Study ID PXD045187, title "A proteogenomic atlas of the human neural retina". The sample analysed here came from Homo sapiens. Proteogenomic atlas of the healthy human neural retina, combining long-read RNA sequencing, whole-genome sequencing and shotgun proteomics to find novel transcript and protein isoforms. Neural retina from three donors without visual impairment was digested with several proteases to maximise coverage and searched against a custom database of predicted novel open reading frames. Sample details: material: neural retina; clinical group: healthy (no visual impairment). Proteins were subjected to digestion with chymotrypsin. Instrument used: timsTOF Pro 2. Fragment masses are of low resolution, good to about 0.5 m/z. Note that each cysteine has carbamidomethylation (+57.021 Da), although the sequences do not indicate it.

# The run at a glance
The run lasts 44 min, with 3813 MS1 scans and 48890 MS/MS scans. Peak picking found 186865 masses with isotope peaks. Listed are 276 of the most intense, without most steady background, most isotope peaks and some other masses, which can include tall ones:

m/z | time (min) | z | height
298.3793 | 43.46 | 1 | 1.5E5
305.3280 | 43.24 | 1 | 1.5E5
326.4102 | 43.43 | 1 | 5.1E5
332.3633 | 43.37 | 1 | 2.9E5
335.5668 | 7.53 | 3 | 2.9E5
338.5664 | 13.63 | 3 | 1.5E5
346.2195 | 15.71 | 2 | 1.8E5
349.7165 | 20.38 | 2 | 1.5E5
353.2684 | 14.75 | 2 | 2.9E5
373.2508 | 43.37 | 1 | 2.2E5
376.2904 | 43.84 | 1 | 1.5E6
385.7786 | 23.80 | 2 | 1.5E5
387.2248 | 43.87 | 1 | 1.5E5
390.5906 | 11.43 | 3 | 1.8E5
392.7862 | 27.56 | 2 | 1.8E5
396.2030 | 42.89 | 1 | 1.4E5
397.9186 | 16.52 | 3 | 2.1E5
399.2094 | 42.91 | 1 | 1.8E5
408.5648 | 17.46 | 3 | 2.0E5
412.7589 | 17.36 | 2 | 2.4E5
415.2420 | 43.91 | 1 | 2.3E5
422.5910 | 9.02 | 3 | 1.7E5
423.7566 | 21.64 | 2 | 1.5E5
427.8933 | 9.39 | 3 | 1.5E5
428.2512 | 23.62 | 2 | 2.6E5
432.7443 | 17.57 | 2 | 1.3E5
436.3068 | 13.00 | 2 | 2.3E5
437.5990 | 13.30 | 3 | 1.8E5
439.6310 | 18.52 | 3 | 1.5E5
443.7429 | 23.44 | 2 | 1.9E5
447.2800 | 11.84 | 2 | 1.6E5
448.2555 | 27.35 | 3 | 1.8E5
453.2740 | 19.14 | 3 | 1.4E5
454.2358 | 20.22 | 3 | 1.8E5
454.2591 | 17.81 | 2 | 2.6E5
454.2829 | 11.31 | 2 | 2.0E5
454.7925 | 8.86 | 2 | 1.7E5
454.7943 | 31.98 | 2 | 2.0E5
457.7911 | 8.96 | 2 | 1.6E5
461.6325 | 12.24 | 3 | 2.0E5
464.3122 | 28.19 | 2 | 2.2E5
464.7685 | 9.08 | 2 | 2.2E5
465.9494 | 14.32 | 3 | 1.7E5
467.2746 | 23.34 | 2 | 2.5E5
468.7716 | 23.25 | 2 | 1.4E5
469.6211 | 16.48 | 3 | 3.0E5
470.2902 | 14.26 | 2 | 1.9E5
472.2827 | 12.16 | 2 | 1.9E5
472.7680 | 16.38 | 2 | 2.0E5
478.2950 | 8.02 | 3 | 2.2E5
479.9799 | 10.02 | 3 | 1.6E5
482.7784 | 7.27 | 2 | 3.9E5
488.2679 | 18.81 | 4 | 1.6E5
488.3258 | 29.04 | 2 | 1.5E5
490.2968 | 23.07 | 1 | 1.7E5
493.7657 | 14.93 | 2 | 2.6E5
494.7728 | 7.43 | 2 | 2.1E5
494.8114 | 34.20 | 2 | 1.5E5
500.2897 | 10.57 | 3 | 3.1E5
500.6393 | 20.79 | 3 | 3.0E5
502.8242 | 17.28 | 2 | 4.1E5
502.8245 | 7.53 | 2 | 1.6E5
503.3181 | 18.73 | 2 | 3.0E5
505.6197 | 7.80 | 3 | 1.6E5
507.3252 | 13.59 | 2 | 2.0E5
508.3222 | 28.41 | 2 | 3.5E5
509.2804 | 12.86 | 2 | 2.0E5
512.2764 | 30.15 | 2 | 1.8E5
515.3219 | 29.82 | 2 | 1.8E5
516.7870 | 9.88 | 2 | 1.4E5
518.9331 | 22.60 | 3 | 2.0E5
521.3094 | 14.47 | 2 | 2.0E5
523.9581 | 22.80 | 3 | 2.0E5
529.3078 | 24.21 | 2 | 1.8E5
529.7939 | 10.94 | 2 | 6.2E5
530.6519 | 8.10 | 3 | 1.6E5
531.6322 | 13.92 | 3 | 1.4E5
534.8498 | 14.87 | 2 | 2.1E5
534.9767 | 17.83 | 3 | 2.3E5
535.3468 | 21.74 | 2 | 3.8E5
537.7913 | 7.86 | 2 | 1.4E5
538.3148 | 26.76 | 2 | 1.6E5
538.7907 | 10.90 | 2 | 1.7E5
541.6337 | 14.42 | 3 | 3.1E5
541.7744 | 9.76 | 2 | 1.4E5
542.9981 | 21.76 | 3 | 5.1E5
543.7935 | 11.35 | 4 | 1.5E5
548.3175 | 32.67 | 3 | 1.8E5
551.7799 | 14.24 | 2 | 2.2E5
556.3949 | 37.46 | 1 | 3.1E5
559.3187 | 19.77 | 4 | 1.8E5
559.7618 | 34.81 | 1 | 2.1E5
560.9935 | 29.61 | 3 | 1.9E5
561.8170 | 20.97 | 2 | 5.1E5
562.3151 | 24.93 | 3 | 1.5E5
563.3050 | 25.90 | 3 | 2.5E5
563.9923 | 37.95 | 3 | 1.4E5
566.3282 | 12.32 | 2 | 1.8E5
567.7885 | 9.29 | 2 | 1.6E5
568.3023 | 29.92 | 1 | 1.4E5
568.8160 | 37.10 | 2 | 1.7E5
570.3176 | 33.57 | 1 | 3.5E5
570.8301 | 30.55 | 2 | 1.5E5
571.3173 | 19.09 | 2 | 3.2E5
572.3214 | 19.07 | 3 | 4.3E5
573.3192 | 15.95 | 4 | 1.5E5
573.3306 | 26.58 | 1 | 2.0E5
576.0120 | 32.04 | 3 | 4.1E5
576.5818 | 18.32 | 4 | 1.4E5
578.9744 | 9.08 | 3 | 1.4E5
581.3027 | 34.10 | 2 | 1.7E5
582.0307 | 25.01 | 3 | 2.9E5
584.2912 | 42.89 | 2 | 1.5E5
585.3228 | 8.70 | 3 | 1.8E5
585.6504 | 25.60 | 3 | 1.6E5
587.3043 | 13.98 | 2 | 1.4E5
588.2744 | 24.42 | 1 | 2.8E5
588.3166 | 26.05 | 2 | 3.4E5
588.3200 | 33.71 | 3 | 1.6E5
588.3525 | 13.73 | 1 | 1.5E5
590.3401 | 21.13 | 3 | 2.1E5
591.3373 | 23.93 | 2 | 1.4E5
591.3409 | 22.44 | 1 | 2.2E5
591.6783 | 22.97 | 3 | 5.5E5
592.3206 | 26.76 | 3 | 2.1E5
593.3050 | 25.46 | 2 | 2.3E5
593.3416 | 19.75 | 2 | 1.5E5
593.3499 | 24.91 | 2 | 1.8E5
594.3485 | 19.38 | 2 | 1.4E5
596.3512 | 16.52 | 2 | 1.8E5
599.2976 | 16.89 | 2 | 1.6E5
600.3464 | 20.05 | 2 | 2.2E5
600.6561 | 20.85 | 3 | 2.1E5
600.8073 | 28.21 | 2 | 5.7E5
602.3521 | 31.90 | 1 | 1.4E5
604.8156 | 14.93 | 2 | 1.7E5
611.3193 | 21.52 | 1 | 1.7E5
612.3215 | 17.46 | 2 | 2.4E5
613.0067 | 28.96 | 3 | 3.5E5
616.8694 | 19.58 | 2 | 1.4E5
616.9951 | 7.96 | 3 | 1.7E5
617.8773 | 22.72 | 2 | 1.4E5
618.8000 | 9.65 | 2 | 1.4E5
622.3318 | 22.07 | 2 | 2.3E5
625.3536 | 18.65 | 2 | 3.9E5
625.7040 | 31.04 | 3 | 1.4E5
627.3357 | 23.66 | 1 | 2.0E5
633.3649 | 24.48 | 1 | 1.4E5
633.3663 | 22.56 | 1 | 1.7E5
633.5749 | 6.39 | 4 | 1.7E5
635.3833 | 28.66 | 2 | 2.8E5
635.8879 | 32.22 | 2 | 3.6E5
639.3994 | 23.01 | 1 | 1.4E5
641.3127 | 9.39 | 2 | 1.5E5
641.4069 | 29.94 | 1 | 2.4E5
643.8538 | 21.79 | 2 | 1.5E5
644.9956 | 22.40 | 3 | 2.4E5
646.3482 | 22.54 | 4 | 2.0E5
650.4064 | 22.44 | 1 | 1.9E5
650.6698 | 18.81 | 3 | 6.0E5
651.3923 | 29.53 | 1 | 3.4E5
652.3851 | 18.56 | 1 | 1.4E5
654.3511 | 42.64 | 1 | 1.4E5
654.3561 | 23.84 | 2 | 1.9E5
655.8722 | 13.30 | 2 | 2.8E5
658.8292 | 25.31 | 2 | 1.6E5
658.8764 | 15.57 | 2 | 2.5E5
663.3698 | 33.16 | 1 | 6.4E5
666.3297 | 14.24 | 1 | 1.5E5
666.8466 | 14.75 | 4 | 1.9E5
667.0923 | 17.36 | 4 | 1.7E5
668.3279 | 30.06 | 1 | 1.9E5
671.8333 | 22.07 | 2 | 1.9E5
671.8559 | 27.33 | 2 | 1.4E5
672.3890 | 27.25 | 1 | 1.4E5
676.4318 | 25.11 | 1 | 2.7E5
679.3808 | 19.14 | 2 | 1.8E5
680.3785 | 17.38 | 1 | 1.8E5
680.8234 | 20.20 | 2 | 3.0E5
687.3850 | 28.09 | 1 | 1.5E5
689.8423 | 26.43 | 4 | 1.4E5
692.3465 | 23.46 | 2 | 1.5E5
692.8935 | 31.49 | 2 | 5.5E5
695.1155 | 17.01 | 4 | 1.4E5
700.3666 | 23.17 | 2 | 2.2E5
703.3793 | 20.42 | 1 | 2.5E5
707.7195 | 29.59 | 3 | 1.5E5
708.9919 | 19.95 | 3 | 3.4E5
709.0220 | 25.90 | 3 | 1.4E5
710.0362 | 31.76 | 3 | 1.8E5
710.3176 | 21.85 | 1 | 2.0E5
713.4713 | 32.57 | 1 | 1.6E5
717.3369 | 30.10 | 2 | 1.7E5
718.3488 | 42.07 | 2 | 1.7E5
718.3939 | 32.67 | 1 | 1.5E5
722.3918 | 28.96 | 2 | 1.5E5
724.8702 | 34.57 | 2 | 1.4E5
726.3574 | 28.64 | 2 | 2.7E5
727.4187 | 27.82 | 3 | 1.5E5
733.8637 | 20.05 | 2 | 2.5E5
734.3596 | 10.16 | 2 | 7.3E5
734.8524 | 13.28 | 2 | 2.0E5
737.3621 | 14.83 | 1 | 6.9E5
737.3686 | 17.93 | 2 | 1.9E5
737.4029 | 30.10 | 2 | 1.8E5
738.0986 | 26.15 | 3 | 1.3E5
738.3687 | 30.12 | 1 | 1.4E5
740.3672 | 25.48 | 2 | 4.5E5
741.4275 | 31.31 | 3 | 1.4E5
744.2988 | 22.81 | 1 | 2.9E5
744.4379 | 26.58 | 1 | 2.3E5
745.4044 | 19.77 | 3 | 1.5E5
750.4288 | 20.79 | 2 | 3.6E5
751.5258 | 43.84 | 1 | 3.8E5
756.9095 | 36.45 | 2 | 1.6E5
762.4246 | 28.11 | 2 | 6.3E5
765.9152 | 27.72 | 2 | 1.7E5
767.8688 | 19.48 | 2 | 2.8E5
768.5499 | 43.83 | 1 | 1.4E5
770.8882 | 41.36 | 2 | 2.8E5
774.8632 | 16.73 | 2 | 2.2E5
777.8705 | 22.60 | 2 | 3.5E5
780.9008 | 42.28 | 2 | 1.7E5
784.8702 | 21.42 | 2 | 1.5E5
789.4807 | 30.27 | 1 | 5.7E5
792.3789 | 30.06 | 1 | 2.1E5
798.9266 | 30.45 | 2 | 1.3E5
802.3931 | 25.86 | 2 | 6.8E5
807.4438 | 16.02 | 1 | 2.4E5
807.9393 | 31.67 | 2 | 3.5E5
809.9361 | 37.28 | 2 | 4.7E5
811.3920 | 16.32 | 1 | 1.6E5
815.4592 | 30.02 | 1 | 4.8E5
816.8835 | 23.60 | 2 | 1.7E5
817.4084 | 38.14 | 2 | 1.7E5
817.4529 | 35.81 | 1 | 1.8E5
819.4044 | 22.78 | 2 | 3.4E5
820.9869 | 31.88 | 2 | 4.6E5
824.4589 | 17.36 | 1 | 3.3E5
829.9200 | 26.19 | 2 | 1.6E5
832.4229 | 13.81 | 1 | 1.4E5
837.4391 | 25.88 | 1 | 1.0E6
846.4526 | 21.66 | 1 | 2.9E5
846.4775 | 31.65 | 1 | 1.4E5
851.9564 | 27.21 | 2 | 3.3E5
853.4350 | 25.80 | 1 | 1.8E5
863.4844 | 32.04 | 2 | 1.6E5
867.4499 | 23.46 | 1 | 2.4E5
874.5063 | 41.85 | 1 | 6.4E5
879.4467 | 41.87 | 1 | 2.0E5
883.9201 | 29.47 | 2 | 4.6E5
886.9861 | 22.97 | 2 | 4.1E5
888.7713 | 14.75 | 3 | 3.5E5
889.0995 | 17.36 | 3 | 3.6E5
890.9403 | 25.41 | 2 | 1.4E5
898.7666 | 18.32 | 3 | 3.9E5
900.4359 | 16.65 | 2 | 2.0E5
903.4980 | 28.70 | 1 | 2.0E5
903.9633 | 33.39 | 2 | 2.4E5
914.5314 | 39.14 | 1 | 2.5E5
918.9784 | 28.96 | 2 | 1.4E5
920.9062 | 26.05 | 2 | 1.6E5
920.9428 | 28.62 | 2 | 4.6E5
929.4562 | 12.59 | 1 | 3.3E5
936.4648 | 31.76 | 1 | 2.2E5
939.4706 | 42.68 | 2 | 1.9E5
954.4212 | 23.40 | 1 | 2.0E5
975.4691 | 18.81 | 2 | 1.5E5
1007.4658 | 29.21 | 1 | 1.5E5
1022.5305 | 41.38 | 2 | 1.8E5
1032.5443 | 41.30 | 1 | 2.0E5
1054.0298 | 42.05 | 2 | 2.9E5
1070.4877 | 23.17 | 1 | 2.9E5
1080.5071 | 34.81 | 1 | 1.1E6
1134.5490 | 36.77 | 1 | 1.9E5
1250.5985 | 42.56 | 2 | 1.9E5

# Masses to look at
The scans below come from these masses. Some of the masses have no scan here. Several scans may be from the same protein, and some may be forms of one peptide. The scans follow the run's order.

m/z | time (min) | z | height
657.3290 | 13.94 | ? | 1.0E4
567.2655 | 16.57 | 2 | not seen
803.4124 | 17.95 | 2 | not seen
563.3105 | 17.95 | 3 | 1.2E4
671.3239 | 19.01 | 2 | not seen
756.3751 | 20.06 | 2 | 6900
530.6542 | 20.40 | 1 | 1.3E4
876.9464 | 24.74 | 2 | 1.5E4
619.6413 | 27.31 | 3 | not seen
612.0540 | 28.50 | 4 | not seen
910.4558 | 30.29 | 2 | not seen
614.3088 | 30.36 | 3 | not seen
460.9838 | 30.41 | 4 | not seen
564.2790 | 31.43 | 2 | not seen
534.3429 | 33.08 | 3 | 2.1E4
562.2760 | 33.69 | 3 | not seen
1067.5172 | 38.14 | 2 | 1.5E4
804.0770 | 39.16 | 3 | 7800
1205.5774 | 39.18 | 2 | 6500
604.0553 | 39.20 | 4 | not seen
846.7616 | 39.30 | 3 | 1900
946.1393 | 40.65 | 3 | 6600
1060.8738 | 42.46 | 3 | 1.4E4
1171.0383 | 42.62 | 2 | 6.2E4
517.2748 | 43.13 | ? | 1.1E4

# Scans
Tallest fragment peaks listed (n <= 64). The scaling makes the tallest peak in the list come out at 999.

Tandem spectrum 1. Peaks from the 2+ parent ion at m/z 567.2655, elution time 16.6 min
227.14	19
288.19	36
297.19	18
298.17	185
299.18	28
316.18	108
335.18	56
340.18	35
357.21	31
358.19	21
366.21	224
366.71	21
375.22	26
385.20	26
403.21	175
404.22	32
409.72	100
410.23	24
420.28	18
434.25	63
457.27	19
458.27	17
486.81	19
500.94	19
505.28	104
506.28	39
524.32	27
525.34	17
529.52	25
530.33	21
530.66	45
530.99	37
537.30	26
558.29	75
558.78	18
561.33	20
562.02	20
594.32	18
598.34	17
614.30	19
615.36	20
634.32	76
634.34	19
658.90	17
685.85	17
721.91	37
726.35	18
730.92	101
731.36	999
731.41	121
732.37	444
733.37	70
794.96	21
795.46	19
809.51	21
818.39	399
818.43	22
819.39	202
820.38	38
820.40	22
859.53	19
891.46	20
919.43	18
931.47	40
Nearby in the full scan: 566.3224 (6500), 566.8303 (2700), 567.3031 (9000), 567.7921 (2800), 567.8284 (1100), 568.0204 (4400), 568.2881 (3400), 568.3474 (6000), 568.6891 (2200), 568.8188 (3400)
What each peak is: y(2) 335.18 | y(3) 434.25 | y(4) 505.28 | y(5) 634.32 | y(6) 731.36 | y(6)(2+) 366.21 | y(7) 818.39 | y(7)(2+) 409.72 | y(8) 931.47 | b(3) 316.18 | b(4) 403.21 | b(3)-H2O 298.17 | b(4)-H2O 385.20 | a(3) 288.19 | a(4) 375.22 | precursor-H2O(2+) 558.29 | b(4) iso1 404.22 | y(4) iso1 506.28
Peptide: DSLSPEAVRC
Posterior probability: 99%

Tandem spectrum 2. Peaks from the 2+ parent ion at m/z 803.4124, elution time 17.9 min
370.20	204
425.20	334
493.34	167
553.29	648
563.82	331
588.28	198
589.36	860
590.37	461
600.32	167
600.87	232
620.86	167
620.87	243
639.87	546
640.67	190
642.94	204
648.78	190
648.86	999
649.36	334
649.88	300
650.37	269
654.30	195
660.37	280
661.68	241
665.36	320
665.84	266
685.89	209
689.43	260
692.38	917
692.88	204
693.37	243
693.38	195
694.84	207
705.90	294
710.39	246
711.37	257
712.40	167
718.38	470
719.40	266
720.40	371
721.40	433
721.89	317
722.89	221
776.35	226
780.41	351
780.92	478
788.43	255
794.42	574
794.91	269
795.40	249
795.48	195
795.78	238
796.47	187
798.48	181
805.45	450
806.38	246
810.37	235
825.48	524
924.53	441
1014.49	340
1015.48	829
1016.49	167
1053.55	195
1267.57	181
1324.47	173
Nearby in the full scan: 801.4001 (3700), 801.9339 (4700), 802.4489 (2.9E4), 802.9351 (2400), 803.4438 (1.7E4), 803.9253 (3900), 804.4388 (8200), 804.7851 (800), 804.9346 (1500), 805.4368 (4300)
What each peak is: y(4) 425.20 | y(5) 553.29 | y(7) 810.37 | y(13)(2+) 718.38 | b(9) 924.53 | b(10) 1053.55 | b(12)(2+) 648.86 | b(13)(2+) 692.38 | precursor-H2O(2+) 794.42
Peptide: AVAVAERVQEKDSGF
Posterior probability: 99%

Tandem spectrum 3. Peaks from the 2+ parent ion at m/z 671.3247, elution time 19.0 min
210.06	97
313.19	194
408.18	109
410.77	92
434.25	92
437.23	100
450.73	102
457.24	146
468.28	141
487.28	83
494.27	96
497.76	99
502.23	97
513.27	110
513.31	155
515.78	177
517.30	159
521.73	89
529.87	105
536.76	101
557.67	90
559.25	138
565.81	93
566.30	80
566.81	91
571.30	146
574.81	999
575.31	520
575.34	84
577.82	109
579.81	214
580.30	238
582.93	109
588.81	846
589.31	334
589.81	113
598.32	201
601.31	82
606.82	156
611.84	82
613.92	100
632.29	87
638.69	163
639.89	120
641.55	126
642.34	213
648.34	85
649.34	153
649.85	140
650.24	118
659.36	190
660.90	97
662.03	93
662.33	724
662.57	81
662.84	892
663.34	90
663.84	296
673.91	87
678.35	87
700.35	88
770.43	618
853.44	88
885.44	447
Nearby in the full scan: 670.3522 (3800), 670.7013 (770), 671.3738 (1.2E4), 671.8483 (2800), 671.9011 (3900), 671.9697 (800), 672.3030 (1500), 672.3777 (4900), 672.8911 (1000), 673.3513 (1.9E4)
What each peak is: y(2) 313.19 | y(4) 457.24 | y(6) 700.35 | y(10)(2+) 606.82 | b(4) 513.31 | b(5) 642.34 | b(6) 770.43 | b(7) 885.44 | b(10)(2+) 588.81 | precursor-H2O(2+) 662.33
Peptide: ERVQEKDSGFF
Posterior probability: 99%

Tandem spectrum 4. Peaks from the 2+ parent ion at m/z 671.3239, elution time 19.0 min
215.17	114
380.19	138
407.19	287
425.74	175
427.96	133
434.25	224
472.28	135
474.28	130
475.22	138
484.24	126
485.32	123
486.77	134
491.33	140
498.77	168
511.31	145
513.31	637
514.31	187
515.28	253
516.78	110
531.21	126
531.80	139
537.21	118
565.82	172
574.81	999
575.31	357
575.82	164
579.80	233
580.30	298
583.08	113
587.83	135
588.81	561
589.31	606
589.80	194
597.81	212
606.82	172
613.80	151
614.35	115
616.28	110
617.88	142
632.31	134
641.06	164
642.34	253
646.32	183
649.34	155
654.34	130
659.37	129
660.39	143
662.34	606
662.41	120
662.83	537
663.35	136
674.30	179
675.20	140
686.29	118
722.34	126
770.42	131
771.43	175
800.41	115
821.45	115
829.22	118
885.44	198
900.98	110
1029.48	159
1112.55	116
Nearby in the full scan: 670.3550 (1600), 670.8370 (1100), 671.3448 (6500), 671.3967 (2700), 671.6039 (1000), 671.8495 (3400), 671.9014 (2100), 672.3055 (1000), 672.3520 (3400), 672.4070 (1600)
Same precursor as scan 3 and at about the same time. The peaks in common include that scan's b(4), b(5), b(6), b(7), b(10)(2+) and y(10)(2+).
What each peak is: y(7) 829.22 | y(10)(2+) 606.82 | b(4) 513.31 | b(5) 642.34 | b(6) 770.42 | b(7) 885.44 | b(9) 1029.48 | b(10)(2+) 588.81 | precursor-H2O(2+) 662.34 | b(4) iso1 514.31
Peptide: ERVQEKDSGFF
Posterior probability: 99%

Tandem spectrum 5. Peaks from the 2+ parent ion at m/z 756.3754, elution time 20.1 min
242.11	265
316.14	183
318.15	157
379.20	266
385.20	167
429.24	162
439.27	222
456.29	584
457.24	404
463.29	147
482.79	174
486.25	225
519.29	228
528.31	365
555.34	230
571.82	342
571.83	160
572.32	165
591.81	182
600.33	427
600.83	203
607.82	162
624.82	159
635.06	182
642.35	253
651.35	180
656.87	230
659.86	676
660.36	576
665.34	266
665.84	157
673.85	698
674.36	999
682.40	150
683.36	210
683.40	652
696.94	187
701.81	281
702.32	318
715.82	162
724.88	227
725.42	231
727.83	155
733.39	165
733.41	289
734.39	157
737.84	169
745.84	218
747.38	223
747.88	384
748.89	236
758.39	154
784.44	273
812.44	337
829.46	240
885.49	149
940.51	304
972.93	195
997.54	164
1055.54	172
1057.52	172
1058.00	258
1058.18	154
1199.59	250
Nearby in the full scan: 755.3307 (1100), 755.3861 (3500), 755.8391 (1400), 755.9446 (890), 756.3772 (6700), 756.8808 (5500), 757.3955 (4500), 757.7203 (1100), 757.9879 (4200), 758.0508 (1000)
Against scan 3, the neutral mass is about 170.10 Da heavier. The peaks in common include that scan's y(4). Shifted by that mass, divided by the ion's charge: that scan's b(4) to 683.40 (b(6) here), b(5) to 812.44 (b(7) here), b(6) to 940.51 (b(8) here), b(7) to 1055.54 (b(9) here), b(10)(2+) to 673.85 (b(12)(2+) here).
What each peak is: y(4) 457.24 | y(5) 572.32 | y(7) 829.46 | b(4) 456.29 | b(5) 555.34 | b(6) 683.40 | b(7) 812.44 | b(8) 940.51 | b(9) 1055.54 | b(9)(2+) 528.31 | b(10)(2+) 571.82 | b(11) 1199.59 | b(11)(2+) 600.33 | b(12)(2+) 673.85 | b(4)-NH3 439.27 | b(6)-H2O 665.34 | a(7) 784.44 | precursor-H2O(2+) 747.38
Peptide: VAERVQEKDSGFF
Posterior probability: 99%

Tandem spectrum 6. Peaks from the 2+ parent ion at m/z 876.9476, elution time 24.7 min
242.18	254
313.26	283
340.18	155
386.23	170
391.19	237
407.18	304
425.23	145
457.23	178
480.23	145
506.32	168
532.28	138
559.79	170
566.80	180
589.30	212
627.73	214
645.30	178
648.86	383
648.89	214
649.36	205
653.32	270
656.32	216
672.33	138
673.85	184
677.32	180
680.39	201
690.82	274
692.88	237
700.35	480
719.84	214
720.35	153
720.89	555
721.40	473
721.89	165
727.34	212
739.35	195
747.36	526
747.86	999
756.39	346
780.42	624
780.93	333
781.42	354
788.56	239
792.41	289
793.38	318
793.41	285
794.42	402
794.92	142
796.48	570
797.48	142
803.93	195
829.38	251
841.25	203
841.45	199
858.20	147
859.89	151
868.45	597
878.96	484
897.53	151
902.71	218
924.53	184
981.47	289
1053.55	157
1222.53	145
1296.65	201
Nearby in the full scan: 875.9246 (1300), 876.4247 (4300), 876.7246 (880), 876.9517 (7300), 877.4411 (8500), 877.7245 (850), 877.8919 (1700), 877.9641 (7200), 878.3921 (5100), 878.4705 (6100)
Relative to scan 2, this peptide measures about 147.07 Da heavier. The peaks in common include that scan's b(9), b(10) and b(12)(2+). Moved by the same mass: scan 2's y(5) to 700.35 (y(6) here).
What each peak is: y(4) 457.23 | y(6) 700.35 | y(7) 829.38 | y(13)(2+) 756.39 | y(15)(2+) 841.45 | b(3) 242.18 | b(8) 796.48 | b(9) 924.53 | b(10) 1053.55 | b(12) 1296.65 | b(12)(2+) 648.86 | b(14)(2+) 720.89 | b(15)(2+) 794.42 | b(7)-NH3 680.39 | y(2) or a(4) 313.26 | b(8) iso1 797.48
Peptide: AVAVAERVQEKDSGFF
Posterior probability: 99%

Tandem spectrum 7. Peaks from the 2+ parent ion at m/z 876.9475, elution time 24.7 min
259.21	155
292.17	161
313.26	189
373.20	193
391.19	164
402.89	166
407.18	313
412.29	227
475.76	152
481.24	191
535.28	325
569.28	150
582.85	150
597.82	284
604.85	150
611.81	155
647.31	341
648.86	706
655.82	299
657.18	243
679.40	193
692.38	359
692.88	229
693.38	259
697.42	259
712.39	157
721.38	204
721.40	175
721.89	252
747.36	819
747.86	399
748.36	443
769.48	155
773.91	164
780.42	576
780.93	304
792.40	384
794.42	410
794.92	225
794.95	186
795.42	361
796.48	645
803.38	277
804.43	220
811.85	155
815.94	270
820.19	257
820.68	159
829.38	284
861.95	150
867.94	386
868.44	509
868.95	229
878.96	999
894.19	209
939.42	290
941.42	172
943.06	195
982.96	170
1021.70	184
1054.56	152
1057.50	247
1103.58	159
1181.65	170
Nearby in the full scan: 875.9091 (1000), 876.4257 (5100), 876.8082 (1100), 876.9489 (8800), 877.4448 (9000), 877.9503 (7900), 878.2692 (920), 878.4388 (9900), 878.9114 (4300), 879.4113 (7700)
Same precursor as scan 6 and at about the same time. The peaks in common include that scan's b(8), b(12)(2+), b(15)(2+) and y(7).
What each peak is: y(7) 829.38 | b(5) 412.29 | b(7) 697.42 | b(8) 796.48 | b(11) 1181.65 | b(12)(2+) 648.86 | b(13)(2+) 692.38 | b(15)(2+) 794.42 | y(8)-H2O 939.42 | b(7)-H2O 679.40 | y(2) or a(4) 313.26 | precursor-H2O(2+) 867.94
Peptide: AVAVAERVQEKDSGFF
Posterior probability: 99%

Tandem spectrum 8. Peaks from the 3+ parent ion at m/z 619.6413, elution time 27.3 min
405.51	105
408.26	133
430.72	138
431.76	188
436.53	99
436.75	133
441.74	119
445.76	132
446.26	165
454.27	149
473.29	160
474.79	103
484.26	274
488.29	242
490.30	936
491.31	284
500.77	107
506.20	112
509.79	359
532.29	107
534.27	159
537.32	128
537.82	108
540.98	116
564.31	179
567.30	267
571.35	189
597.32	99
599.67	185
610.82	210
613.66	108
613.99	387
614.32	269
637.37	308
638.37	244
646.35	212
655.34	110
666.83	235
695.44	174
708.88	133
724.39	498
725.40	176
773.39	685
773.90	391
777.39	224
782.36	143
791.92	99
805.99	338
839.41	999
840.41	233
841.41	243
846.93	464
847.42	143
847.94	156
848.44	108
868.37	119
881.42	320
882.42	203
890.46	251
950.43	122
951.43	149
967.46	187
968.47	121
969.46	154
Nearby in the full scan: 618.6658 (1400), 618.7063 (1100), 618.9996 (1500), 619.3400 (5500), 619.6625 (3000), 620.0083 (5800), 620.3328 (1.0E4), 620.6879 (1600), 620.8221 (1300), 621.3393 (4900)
What each peak is: y(4) 490.30 | y(5) 637.37 | y(6) 724.39 | y(7) 839.41 | y(8) 967.46 | y(8)(2+) 484.26 | y(9)(2+) 540.98 | b(5) 646.35 | b(6) 777.39 | b(7) 890.46 | b(7)(2+) 445.76 | b(8)(2+) 509.79 | b(9)(2+) 567.30 | b(10)(2+) 610.82 | y(4)-NH3 473.29 | precursor-H2O(3+) 613.99 | y(4) iso1 491.31 | y(6) iso1 725.40 | y(7) iso1 840.41 | y(8) iso1 968.47
Peptide: RKM[Oxidation]VDMLQDSFPARF
Posterior probability: 75%
Could also be: RKMVDM[Oxidation]LQDSFPARF (20%)
The fragments leave the site open.

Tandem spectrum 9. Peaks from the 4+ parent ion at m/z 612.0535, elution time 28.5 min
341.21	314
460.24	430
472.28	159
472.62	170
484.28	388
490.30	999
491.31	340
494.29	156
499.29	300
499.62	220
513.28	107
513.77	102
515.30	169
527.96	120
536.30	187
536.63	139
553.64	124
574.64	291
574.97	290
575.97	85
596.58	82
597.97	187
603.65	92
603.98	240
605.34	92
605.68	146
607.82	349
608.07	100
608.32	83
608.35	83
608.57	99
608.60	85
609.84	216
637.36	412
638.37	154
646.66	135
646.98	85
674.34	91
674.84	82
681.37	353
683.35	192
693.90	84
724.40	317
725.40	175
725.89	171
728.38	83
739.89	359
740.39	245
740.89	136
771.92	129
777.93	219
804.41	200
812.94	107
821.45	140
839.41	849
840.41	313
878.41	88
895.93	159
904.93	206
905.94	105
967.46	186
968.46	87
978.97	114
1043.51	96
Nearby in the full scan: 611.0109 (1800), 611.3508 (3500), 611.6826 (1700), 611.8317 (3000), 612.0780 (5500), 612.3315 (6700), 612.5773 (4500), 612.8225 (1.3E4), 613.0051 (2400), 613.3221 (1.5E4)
What each peak is: y(4) 490.30 | y(5) 637.36 | y(6) 724.40 | y(7) 839.41 | y(8) 967.46 | y(8)(2+) 484.28 | b(4) 460.24 | b(10)(2+) 609.84 | b(11)(2+) 683.35 | b(12)(2+) 739.89 | b(13)(2+) 804.41 | b(15)(2+) 904.93 | b(16)(2+) 978.97 | y(4)-H2O 472.28 | y(7)-H2O 821.45 | precursor-H2O(4+) 607.82 | y(4) iso1 491.31 | y(5) iso1 638.37 | y(6) iso1 725.40 | y(7) iso1 840.41 | y(8) iso1 968.46
Peptide: RTSDLRKM[Oxidation]VDM[Oxidation]LQDSFPARF
Posterior probability: 90%

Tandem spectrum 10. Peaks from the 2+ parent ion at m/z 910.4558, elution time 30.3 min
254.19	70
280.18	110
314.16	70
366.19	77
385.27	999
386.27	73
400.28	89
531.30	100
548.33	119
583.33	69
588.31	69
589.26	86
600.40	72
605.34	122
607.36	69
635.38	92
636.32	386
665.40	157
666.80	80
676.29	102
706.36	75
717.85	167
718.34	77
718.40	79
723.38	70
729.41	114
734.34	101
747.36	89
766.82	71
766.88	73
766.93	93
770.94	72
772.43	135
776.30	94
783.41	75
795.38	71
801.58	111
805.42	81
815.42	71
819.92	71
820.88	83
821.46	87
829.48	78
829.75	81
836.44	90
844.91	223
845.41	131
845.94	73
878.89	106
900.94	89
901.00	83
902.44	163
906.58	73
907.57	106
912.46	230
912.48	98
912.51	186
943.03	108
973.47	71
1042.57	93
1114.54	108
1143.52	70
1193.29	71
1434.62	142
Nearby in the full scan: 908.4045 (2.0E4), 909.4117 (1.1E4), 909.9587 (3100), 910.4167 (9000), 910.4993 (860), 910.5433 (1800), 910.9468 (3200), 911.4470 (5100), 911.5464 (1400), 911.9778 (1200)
What each peak is: y(5) 548.33 | y(6) 605.34 | y(7) 676.29 | y(8) 805.42 | b(3) 314.16 | b(10) 1143.52 | b(12)(2+) 636.32 | y(6)-NH3 588.31 | b(7)-NH3 783.41 | a(7) 772.43 | y(4) or b(4) 385.27 | y(13)(2+) or b(13)(2+) 717.85 | b(13) or y(13) 1434.62 | precursor-H2O(2+) 900.94
Peptide: SPEAVRCTIEAGYPGVL selected as M+1
Posterior probability: 99%

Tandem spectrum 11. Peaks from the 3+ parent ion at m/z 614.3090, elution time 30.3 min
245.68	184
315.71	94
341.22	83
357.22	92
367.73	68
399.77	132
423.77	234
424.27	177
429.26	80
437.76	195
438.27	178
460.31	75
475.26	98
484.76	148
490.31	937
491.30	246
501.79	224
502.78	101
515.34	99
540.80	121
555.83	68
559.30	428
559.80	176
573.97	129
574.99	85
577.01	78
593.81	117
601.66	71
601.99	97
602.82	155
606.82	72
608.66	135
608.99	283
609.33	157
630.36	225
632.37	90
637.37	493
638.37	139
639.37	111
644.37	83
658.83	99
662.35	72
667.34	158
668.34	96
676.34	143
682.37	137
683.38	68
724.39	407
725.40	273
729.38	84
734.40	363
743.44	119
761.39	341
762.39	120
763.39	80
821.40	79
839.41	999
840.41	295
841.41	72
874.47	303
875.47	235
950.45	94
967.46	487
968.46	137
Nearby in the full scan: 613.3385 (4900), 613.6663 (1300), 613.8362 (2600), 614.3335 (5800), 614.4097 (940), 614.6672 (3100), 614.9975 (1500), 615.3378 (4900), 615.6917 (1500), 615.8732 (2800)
Against scan 9, the neutral mass is about 604.28 Da lighter. Shared peaks include that scan's y(4), y(5), y(6), y(7) and y(8). Shifted by that mass, divided by the ion's charge: scan 9's b(12)(2+) to 437.76 (b(7)(2+) here), b(13)(2+) to 501.79 (b(8)(2+) here), b(15)(2+) to 602.82 (b(10)(2+) here), b(16)(2+) to 676.34 (b(11)(2+) here).
What each peak is: y(4) 490.31 | y(4)(2+) 245.68 | y(5) 637.37 | y(6) 724.39 | y(7) 839.41 | y(8) 967.46 | y(9)(2+) 540.80 | b(4) 515.34 | b(5) 630.36 | b(5)(2+) 315.71 | b(6) 761.39 | b(7) 874.47 | b(7)(2+) 437.76 | b(8)(2+) 501.79 | b(9)(2+) 559.30 | b(10)(2+) 602.82 | b(11)(2+) 676.34 | y(7)-H2O 821.40 | y(8)-NH3 950.45 | b(10)-H2O(2+) 593.81 | b(11)-H2O(2+) 667.34 | precursor-H2O(3+) 608.66 | y(4) iso1 491.30 | y(5) iso1 638.37 | b(6) iso1 762.39 | y(7) iso1 840.41 | y(8) iso1 968.46
Peptide: RKMVDMLQDSFPARF
Posterior probability: 99%

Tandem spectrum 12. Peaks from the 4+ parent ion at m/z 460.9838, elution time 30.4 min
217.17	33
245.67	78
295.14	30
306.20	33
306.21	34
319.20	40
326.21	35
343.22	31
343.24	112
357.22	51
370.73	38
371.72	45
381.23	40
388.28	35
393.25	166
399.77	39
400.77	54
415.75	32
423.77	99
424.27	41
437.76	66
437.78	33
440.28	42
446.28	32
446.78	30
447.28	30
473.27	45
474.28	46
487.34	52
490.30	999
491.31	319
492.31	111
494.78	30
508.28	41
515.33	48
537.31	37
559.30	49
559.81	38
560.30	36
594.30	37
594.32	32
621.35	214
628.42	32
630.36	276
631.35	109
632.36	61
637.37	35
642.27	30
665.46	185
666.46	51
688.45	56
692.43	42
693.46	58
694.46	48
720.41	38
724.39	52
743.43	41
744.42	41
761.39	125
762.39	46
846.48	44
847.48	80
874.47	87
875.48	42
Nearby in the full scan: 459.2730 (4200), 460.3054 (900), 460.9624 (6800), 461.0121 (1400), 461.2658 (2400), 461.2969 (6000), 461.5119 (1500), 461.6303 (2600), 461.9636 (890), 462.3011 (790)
Same neutral mass as scan 11, in a different charge state and at about the same time. The peaks in common include scan 11's b(4), b(5), b(6), b(7), b(7)(2+), y(4), y(5) and y(6).
What each peak is: y(3) 393.25 | y(4) 490.30 | y(5) 637.37 | y(6) 724.39 | b(4) 515.33 | b(5) 630.36 | b(6) 761.39 | b(7) 874.47 | b(7)(2+) 437.76 | y(4)-NH3 473.27 | b(6)-H2O 743.43 | a(3) 388.28 | y(4) iso1 491.31 | b(5) iso1 631.35 | b(6) iso1 762.39 | b(7) iso1 875.48
Peptide: RKMVDMLQDSFPARF
Posterior probability: 99%

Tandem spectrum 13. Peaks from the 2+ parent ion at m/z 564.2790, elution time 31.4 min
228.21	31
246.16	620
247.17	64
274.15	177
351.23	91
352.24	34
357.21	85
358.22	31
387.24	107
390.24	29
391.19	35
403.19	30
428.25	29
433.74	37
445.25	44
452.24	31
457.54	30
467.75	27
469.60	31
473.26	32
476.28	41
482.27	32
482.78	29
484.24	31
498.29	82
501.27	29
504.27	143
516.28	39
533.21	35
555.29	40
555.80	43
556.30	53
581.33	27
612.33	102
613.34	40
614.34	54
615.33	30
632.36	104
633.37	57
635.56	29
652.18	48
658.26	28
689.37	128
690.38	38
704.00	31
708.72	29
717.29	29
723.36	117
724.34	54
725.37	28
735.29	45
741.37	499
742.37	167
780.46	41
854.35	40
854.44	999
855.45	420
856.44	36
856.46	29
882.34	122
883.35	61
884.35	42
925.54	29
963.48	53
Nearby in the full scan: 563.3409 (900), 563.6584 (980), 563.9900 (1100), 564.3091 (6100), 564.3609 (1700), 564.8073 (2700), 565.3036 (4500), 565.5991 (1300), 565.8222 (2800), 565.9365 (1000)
What each peak is: y(3) 351.23 | y(4) 498.29 | y(5) 612.33 | y(6) 741.37 | y(7) 854.44 | b(2) 274.15 | b(3) 387.24 | b(4) 516.28 | y(6)-H2O 723.36 | a(2) 246.16 | y(6) iso1 742.37 | y(7) iso1 855.45
Peptide: CIIENFKGF
Posterior probability: 99%

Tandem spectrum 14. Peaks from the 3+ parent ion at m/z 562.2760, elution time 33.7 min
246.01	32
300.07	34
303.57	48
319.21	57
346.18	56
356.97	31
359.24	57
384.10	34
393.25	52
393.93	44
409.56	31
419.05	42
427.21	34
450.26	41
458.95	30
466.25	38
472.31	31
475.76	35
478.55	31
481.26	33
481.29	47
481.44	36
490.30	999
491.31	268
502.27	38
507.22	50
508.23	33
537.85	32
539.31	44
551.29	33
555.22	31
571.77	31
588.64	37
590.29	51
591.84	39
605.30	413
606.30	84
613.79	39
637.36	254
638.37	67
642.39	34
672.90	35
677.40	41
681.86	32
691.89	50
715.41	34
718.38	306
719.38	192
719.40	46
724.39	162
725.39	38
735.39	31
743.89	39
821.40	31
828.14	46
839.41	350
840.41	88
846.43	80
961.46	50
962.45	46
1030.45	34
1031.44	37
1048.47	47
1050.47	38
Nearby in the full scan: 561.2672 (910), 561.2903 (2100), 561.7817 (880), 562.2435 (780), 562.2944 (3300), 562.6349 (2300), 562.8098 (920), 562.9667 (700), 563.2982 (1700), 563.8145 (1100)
Against scan 11, this peptide measures about 156.10 Da lighter. The peaks in common include scan 11's y(4), y(5), y(6) and y(7). Shifted by that mass, divided by the ion's charge: that scan's b(4) to 359.24 (b(3) here), b(6) to 605.30 (b(5) here), b(7) to 718.38 (b(6) here), b(9)(2+) to 481.29 (b(8)(2+) here).
What each peak is: y(3) 393.25 | y(4) 490.30 | y(5) 637.36 | y(6) 724.39 | y(7) 839.41 | b(3) 359.24 | b(5) 605.30 | b(6) 718.38 | b(7) 846.43 | b(8) 961.46 | b(8)(2+) 481.29 | b(9) 1048.47 | b(9)-H2O 1030.45 | y(4) iso1 491.31 | y(5) iso1 638.37 | y(6) iso1 725.39 | y(7) iso1 840.41
Peptide: KMVDMLQDSFPARF
Posterior probability: 99%

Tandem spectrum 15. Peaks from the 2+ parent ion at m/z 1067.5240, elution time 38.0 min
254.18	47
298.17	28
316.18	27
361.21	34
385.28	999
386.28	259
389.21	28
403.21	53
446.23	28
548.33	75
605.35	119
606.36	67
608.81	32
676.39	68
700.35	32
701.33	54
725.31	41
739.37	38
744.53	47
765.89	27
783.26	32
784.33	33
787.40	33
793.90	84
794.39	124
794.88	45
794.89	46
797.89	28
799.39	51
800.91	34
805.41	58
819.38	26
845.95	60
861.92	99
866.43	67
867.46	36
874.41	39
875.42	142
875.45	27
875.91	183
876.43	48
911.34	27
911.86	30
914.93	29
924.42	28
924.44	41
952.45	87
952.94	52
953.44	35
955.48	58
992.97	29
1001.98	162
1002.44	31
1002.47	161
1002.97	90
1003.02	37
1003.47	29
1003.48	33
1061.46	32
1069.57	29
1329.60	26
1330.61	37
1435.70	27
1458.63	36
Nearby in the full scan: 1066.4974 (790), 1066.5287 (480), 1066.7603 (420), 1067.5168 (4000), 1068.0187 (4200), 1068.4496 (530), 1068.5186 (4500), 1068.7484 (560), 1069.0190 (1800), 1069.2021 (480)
What each peak is: y(4) 385.28 | y(5) 548.33 | y(6) 605.35 | y(7) 676.39 | y(8) 805.41 | b(3) 316.18 | b(4) 403.21 | b(7) 700.35 | b(8) 799.39 | b(9) 955.48 | b(12) 1329.60 | b(13) 1458.63 | b(15)(2+) 793.90 | b(16)(2+) 875.42 | b(18)(2+) 952.45 | b(19)(2+) 1001.98 | y(8)-H2O 787.40 | b(3)-H2O 298.17 | y(4) iso1 386.28
Peptide: DSLSPEAVRCTIEAGYPGVL
Posterior probability: 99%

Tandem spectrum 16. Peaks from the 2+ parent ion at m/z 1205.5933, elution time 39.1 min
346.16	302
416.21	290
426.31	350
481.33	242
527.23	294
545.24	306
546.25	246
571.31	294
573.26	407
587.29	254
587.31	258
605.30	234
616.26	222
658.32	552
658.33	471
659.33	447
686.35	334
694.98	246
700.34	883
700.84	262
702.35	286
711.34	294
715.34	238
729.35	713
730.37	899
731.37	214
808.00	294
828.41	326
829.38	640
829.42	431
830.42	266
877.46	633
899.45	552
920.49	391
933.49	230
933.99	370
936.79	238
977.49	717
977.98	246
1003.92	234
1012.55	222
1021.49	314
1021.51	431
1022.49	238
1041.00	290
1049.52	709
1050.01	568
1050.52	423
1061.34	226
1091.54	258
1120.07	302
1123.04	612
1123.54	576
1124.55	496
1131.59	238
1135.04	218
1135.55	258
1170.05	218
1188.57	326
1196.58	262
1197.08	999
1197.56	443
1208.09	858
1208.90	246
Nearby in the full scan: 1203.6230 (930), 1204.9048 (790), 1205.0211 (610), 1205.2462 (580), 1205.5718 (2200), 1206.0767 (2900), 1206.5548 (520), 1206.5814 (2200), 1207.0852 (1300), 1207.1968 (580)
Relative to scan 6, this peptide measures about 657.29 Da heavier. The peaks in common include that scan's y(6) and y(7). Moved by the same mass, divided by the ion's charge: scan 6's b(3) to 899.45 (b(10) here), y(15)(2+) to 1170.05 (y(22)(2+) here).
What each peak is: y(6) 700.34 | y(7) 829.38 | y(17)(2+) 933.49 | y(20)(2+) 1091.54 | y(21)(2+) 1135.04 | y(22)(2+) 1170.05 | b(5) 416.21 | b(6) 545.24 | b(7) 658.32 | b(8) 729.35 | b(9) 828.41 | b(10) 899.45 | b(6)-H2O 527.23 | b(8)-H2O 711.34 | precursor-H2O(2+) 1196.58
Peptide: AASGEELAVAVAERVQEKDSGFF
Posterior probability: 99%

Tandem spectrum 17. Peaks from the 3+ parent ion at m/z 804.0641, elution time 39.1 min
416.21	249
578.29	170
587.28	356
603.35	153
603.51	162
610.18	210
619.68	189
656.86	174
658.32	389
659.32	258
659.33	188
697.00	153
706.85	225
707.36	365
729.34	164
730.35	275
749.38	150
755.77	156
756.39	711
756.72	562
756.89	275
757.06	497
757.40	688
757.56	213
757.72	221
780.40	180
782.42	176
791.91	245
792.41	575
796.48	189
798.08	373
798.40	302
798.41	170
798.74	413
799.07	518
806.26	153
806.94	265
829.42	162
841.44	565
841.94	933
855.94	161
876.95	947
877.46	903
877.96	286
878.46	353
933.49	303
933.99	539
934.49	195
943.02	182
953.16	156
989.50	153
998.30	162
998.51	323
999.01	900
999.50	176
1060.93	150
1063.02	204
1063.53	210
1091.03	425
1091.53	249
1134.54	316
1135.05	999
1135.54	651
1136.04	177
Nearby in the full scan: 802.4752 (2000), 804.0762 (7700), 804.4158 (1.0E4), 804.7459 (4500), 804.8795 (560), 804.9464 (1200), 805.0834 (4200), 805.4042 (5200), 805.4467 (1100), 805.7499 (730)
Same neutral mass as scan 16, in a different charge state and at about the same time. The peaks in common include that scan's b(5), b(7), b(8), y(7), y(17)(2+) and y(21)(2+).
What each peak is: y(7) 829.42 | y(12)(2+) 706.85 | y(13)(2+) 756.39 | y(15)(2+) 841.44 | y(16)(2+) 876.95 | y(17)(2+) 933.49 | y(19)(2+) 1063.02 | y(20)(2+) 1091.03 | y(21)(2+) 1135.05 | b(5) 416.21 | b(7) 658.32 | b(8) 729.34 | b(17)(2+) 855.94 | y(14)(2+) or b(16)(2+) 791.91 | b(11) or y(18)(2+) 998.51 | precursor-H2O(3+) 798.08
Peptide: AASGEELAVAVAERVQEKDSGFF
Posterior probability: 99%

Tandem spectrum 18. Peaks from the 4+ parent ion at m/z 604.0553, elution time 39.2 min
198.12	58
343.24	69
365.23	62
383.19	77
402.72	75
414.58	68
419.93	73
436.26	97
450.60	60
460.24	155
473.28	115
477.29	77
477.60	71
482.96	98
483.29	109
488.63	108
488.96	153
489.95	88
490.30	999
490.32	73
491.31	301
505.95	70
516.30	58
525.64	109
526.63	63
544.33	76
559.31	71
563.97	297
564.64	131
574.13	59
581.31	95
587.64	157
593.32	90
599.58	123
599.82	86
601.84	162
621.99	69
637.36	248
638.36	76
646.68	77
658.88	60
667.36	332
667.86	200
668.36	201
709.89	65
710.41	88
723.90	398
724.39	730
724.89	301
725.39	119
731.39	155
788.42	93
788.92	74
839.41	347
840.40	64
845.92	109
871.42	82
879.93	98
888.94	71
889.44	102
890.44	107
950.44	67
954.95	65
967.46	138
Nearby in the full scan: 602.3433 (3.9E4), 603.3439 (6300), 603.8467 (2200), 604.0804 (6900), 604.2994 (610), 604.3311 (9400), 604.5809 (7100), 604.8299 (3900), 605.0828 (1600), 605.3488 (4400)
Compared with scan 9, this peptide measures about 31.99 Da lighter. The peaks in common include scan 9's b(4), y(4), y(5), y(6), y(7) and y(8). Moved by the same mass, divided by the ion's charge: scan 9's b(11)(2+) to 667.36, b(12)(2+) to 723.90.
What each peak is: y(4) 490.30 | y(5) 637.36 | y(6) 724.39 | y(7) 839.41 | y(8) 967.46 | b(4) 460.24 | b(6)(2+) 365.23 | b(9)(2+) 544.33 | b(10)(2+) 601.84 | b(11)(2+) 667.36 | b(12)(2+) 723.90 | b(12)(3+) 482.96 | b(13)(3+) 525.64 | b(14)(2+) 845.92 | b(14)(3+) 563.97 | b(15)(2+) 889.44 | y(4)-NH3 473.28 | y(8)-NH3 950.44 | b(15)-H2O(2+) 879.93 | precursor-H2O(4+) 599.58 | y(5) iso1 638.36
Peptide: RTSDLRKMVDMLQDSFPARF
Posterior probability: 99%

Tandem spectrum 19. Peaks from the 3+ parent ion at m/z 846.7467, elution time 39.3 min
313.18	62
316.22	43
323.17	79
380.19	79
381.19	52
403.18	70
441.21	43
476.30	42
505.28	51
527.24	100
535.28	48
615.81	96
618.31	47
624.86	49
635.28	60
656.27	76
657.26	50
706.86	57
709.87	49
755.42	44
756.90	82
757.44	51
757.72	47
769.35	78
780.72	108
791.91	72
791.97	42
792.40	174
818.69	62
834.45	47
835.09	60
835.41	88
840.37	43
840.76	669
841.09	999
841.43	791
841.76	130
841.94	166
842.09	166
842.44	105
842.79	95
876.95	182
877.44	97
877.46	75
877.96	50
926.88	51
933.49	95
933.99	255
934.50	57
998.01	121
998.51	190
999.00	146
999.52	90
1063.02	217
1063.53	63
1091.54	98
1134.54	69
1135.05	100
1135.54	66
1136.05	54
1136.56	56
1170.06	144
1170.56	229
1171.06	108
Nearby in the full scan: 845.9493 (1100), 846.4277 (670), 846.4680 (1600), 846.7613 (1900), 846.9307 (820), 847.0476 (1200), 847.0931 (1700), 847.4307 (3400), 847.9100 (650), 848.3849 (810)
Relative to scan 16, the neutral mass is about 128.05 Da heavier. Recurring here: scan 16's y(17)(2+), y(20)(2+) and y(21)(2+).
What each peak is: y(2) 313.18 | y(12)(2+) 706.86 | y(15)(2+) 841.43 | y(16)(2+) 876.95 | y(17)(2+) 933.99 | y(18)(2+) 998.51 | y(19)(2+) 1063.02 | y(20)(2+) 1091.54 | y(21)(2+) 1135.05 | y(22)(2+) 1170.56 | y(22)(3+) 780.72 | b(6)-NH3 527.24 | b(7)-NH3 656.27 | b(8)-NH3 769.35 | b(9)-NH3 840.37 | precursor-H2O(3+) 841.09
Peptide: QAASGEELAVAVAERVQEKDSGFF
Posterior probability: 90%

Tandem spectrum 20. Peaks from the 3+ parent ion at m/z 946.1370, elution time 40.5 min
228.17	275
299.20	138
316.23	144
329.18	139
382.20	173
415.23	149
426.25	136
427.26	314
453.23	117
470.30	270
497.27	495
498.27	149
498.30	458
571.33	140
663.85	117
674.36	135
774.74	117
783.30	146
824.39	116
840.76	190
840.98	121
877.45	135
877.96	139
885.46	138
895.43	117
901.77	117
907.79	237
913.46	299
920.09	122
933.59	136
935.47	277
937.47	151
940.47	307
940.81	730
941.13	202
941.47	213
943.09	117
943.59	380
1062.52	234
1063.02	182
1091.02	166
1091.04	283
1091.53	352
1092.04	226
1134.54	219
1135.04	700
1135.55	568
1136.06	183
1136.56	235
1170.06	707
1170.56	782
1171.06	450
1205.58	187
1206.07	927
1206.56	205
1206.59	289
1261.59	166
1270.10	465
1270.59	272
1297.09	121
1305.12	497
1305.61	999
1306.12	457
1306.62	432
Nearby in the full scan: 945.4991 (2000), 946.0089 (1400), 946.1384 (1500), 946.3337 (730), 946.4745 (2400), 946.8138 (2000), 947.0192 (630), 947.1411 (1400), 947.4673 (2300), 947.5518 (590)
Against scan 19, this peptide measures about 298.17 Da heavier. The peaks in common include that scan's y(17)(2+), y(20)(2+), y(21)(2+) and y(22)(2+).
What each peak is: y(7)(2+) 415.23 | y(17)(2+) 933.59 | y(19)(2+) 1062.52 | y(20)(2+) 1091.53 | y(21)(2+) 1135.04 | y(22)(2+) 1170.56 | y(23)(2+) 1206.07 | y(24)(2+) 1270.10 | y(25)(2+) 1305.61 | y(26)(3+) 913.46 | b(2) 228.17 | b(3) 299.20 | b(4) 427.26 | b(19)(2+) 940.81 | b(9)-H2O 824.39
Peptide: VQAQAASGEELAVAVAERVQEKDSGFF
Posterior probability: 90%

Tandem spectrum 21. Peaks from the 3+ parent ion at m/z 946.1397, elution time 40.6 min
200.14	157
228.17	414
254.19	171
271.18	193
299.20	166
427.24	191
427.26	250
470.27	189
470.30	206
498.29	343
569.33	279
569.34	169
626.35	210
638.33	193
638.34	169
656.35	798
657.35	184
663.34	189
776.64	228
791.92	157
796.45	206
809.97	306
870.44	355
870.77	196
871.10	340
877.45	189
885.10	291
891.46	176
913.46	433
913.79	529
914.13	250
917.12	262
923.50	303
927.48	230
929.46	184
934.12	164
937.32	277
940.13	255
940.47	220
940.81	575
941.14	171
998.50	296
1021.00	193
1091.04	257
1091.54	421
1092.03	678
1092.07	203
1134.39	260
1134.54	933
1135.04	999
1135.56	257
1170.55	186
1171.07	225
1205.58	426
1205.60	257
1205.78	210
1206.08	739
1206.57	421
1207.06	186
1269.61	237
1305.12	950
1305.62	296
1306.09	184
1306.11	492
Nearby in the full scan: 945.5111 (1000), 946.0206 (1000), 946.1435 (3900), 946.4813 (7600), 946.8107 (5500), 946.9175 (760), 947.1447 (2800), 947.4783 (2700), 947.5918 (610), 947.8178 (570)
Same precursor as scan 20 and at about the same time. Shared peaks include that scan's b(19)(2+), y(20)(2+), y(21)(2+), y(22)(2+), y(23)(2+), y(24)(2+), y(25)(2+) and y(26)(3+).
What each peak is: y(14)(2+) 791.92 | y(18)(2+) 998.50 | y(20)(2+) 1091.54 | y(21)(2+) 1135.04 | y(22)(2+) 1170.55 | y(23)(2+) 1206.08 | y(24)(2+) 1269.61 | y(25)(2+) 1305.12 | y(25)(3+) 870.44 | y(26)(3+) 913.46 | b(2) 228.17 | b(3) 299.20 | b(4) 427.26 | b(5) 498.29 | b(6) 569.33 | b(7) 656.35 | b(14)(2+) 663.34 | b(19)(2+) 940.81 | b(7)-H2O 638.33 | a(2) 200.14 | a(3) 271.18 | b(7) iso1 657.35
Peptide: VQAQAASGEELAVAVAERVQEKDSGFF
Posterior probability: 90%

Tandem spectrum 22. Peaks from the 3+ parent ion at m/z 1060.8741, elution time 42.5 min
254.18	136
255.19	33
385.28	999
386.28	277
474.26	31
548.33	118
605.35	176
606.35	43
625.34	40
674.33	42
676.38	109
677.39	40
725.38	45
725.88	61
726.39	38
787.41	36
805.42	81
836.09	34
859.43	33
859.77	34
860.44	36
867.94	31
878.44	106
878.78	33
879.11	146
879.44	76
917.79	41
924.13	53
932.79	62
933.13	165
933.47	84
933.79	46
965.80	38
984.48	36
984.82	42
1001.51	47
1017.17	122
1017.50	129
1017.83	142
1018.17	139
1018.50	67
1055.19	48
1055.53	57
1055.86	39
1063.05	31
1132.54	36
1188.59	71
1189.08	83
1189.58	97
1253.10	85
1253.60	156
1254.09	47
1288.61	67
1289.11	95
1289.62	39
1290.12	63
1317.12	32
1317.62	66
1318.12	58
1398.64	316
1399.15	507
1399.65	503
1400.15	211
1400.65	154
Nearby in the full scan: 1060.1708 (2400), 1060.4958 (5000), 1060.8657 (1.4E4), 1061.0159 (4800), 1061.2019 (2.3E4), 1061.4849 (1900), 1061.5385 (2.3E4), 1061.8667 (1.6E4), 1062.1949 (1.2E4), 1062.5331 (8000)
Relative to scan 15, this peptide measures about 1046.57 Da heavier. Recurring here: that scan's y(4), y(5), y(6), y(7) and y(8). Shifted by that mass, divided by the ion's charge: that scan's b(15)(2+) to 1317.12 (b(23)(2+) here), b(16)(2+) to 1399.15 (b(24)(2+) here).
What each peak is: y(4) 385.28 | y(5) 548.33 | y(6) 605.35 | y(7) 676.38 | y(8) 805.42 | b(10)(2+) 625.34 | b(12)(2+) 725.38 | b(22)(2+) 1289.11 | b(23)(2+) 1317.12 | b(23)(3+) 878.44 | b(24)(2+) 1399.15 | b(24)(3+) 933.13 | b(27)(3+) 1017.50 | b(21)(2+) or y(23)-H2O(2+) 1253.10 | y(4) iso1 386.28 | y(6) iso1 606.35 | y(7) iso1 677.39
Peptide: RLQYPELFDSLSPEAVRCTIEAGYPGVL
Posterior probability: 90%

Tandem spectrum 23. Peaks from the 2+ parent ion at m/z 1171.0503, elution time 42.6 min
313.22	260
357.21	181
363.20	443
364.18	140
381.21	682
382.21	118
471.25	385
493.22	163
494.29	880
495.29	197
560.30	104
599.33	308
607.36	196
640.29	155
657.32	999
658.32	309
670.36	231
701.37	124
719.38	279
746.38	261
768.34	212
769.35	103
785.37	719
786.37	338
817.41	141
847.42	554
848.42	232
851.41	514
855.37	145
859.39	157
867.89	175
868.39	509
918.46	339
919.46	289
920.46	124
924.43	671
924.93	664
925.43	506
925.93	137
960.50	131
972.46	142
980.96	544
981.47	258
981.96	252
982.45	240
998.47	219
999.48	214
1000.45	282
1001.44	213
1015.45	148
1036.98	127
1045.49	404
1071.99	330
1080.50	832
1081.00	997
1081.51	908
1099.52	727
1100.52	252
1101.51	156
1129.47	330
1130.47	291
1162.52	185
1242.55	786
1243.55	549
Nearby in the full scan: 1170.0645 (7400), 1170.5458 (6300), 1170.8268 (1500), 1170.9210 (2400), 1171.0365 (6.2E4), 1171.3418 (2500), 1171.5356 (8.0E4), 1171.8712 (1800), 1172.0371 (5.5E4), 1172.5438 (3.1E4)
What each peak is: y(3) 381.21 | y(4) 494.29 | y(5) 607.36 | y(7) 851.41 | y(8) 998.47 | y(9) 1099.52 | b(3) 357.21 | b(4) 471.25 | b(5) 657.32 | b(6) 785.37 | b(8) 1000.45 | b(9) 1129.47 | b(10) 1242.55 | y(3)-H2O 363.20 | y(6)-NH3 719.38 | y(8)-NH3 981.47 | b(5)-NH3 640.29 | b(6)-NH3 768.34 | b(7)-NH3 855.37 | a(8) 972.46 | y(3) iso1 382.21 | y(4) iso1 495.29 | b(5) iso1 658.32 | b(6)-NH3 iso1 769.35 | b(6) iso1 786.37 | b(8) iso1 1001.44 | y(9) iso1 1100.52 | b(9) iso1 1130.47 | b(10) iso1 1243.55
Peptide: NIENWQSQEITFDEILQAY
Posterior probability: 99%

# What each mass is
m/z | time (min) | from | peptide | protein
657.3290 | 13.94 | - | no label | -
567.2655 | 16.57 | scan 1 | DSLSPEAVRC | RLBP1
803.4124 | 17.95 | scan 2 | AVAVAERVQEKDSGF | RLBP1
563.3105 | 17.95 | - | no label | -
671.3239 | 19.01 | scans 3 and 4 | ERVQEKDSGFF | RLBP1
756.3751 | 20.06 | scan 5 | VAERVQEKDSGFF | RLBP1
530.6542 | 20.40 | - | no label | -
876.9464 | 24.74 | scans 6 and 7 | AVAVAERVQEKDSGFF | RLBP1
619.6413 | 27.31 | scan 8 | RKM[Oxidation]VDMLQDSFPARF (site uncertain) | RLBP1
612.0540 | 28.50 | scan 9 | RTSDLRKM[Oxidation]VDM[Oxidation]LQDSFPARF | RLBP1
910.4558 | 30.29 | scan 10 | SPEAVRCTIEAGYPGVL selected as M+1 | RLBP1
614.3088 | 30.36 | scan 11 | RKMVDMLQDSFPARF | RLBP1
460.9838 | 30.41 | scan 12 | RKMVDMLQDSFPARF | RLBP1
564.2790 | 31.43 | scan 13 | CIIENFKGF | RLBP1
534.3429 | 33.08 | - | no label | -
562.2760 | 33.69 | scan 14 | KMVDMLQDSFPARF | RLBP1
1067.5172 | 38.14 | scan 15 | DSLSPEAVRCTIEAGYPGVL | RLBP1
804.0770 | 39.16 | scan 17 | AASGEELAVAVAERVQEKDSGFF | RLBP1
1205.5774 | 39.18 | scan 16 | AASGEELAVAVAERVQEKDSGFF | RLBP1
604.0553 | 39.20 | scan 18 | RTSDLRKMVDMLQDSFPARF | RLBP1
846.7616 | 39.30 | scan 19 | QAASGEELAVAVAERVQEKDSGFF | RLBP1
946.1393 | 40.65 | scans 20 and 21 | VQAQAASGEELAVAVAERVQEKDSGFF | RLBP1
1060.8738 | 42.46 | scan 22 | RLQYPELFDSLSPEAVRCTIEAGYPGVL | RLBP1
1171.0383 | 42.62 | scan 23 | NIENWQSQEITFDEILQAY | RLBP1
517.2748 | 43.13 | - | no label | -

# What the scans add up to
- Scans 1, 2, 3, 4, 5, 6, 7, 8, 9, 10, 11, 12, 13, 14, 15, 16, 17, 18, 19, 20, 21, 22 and 23: 16 peptides of Retinaldehyde-binding protein 1 (RLBP1, P12271). These scans cover residues 70-96, 121-148, 162-180, 199-207 and 216-235 of its 317 residues.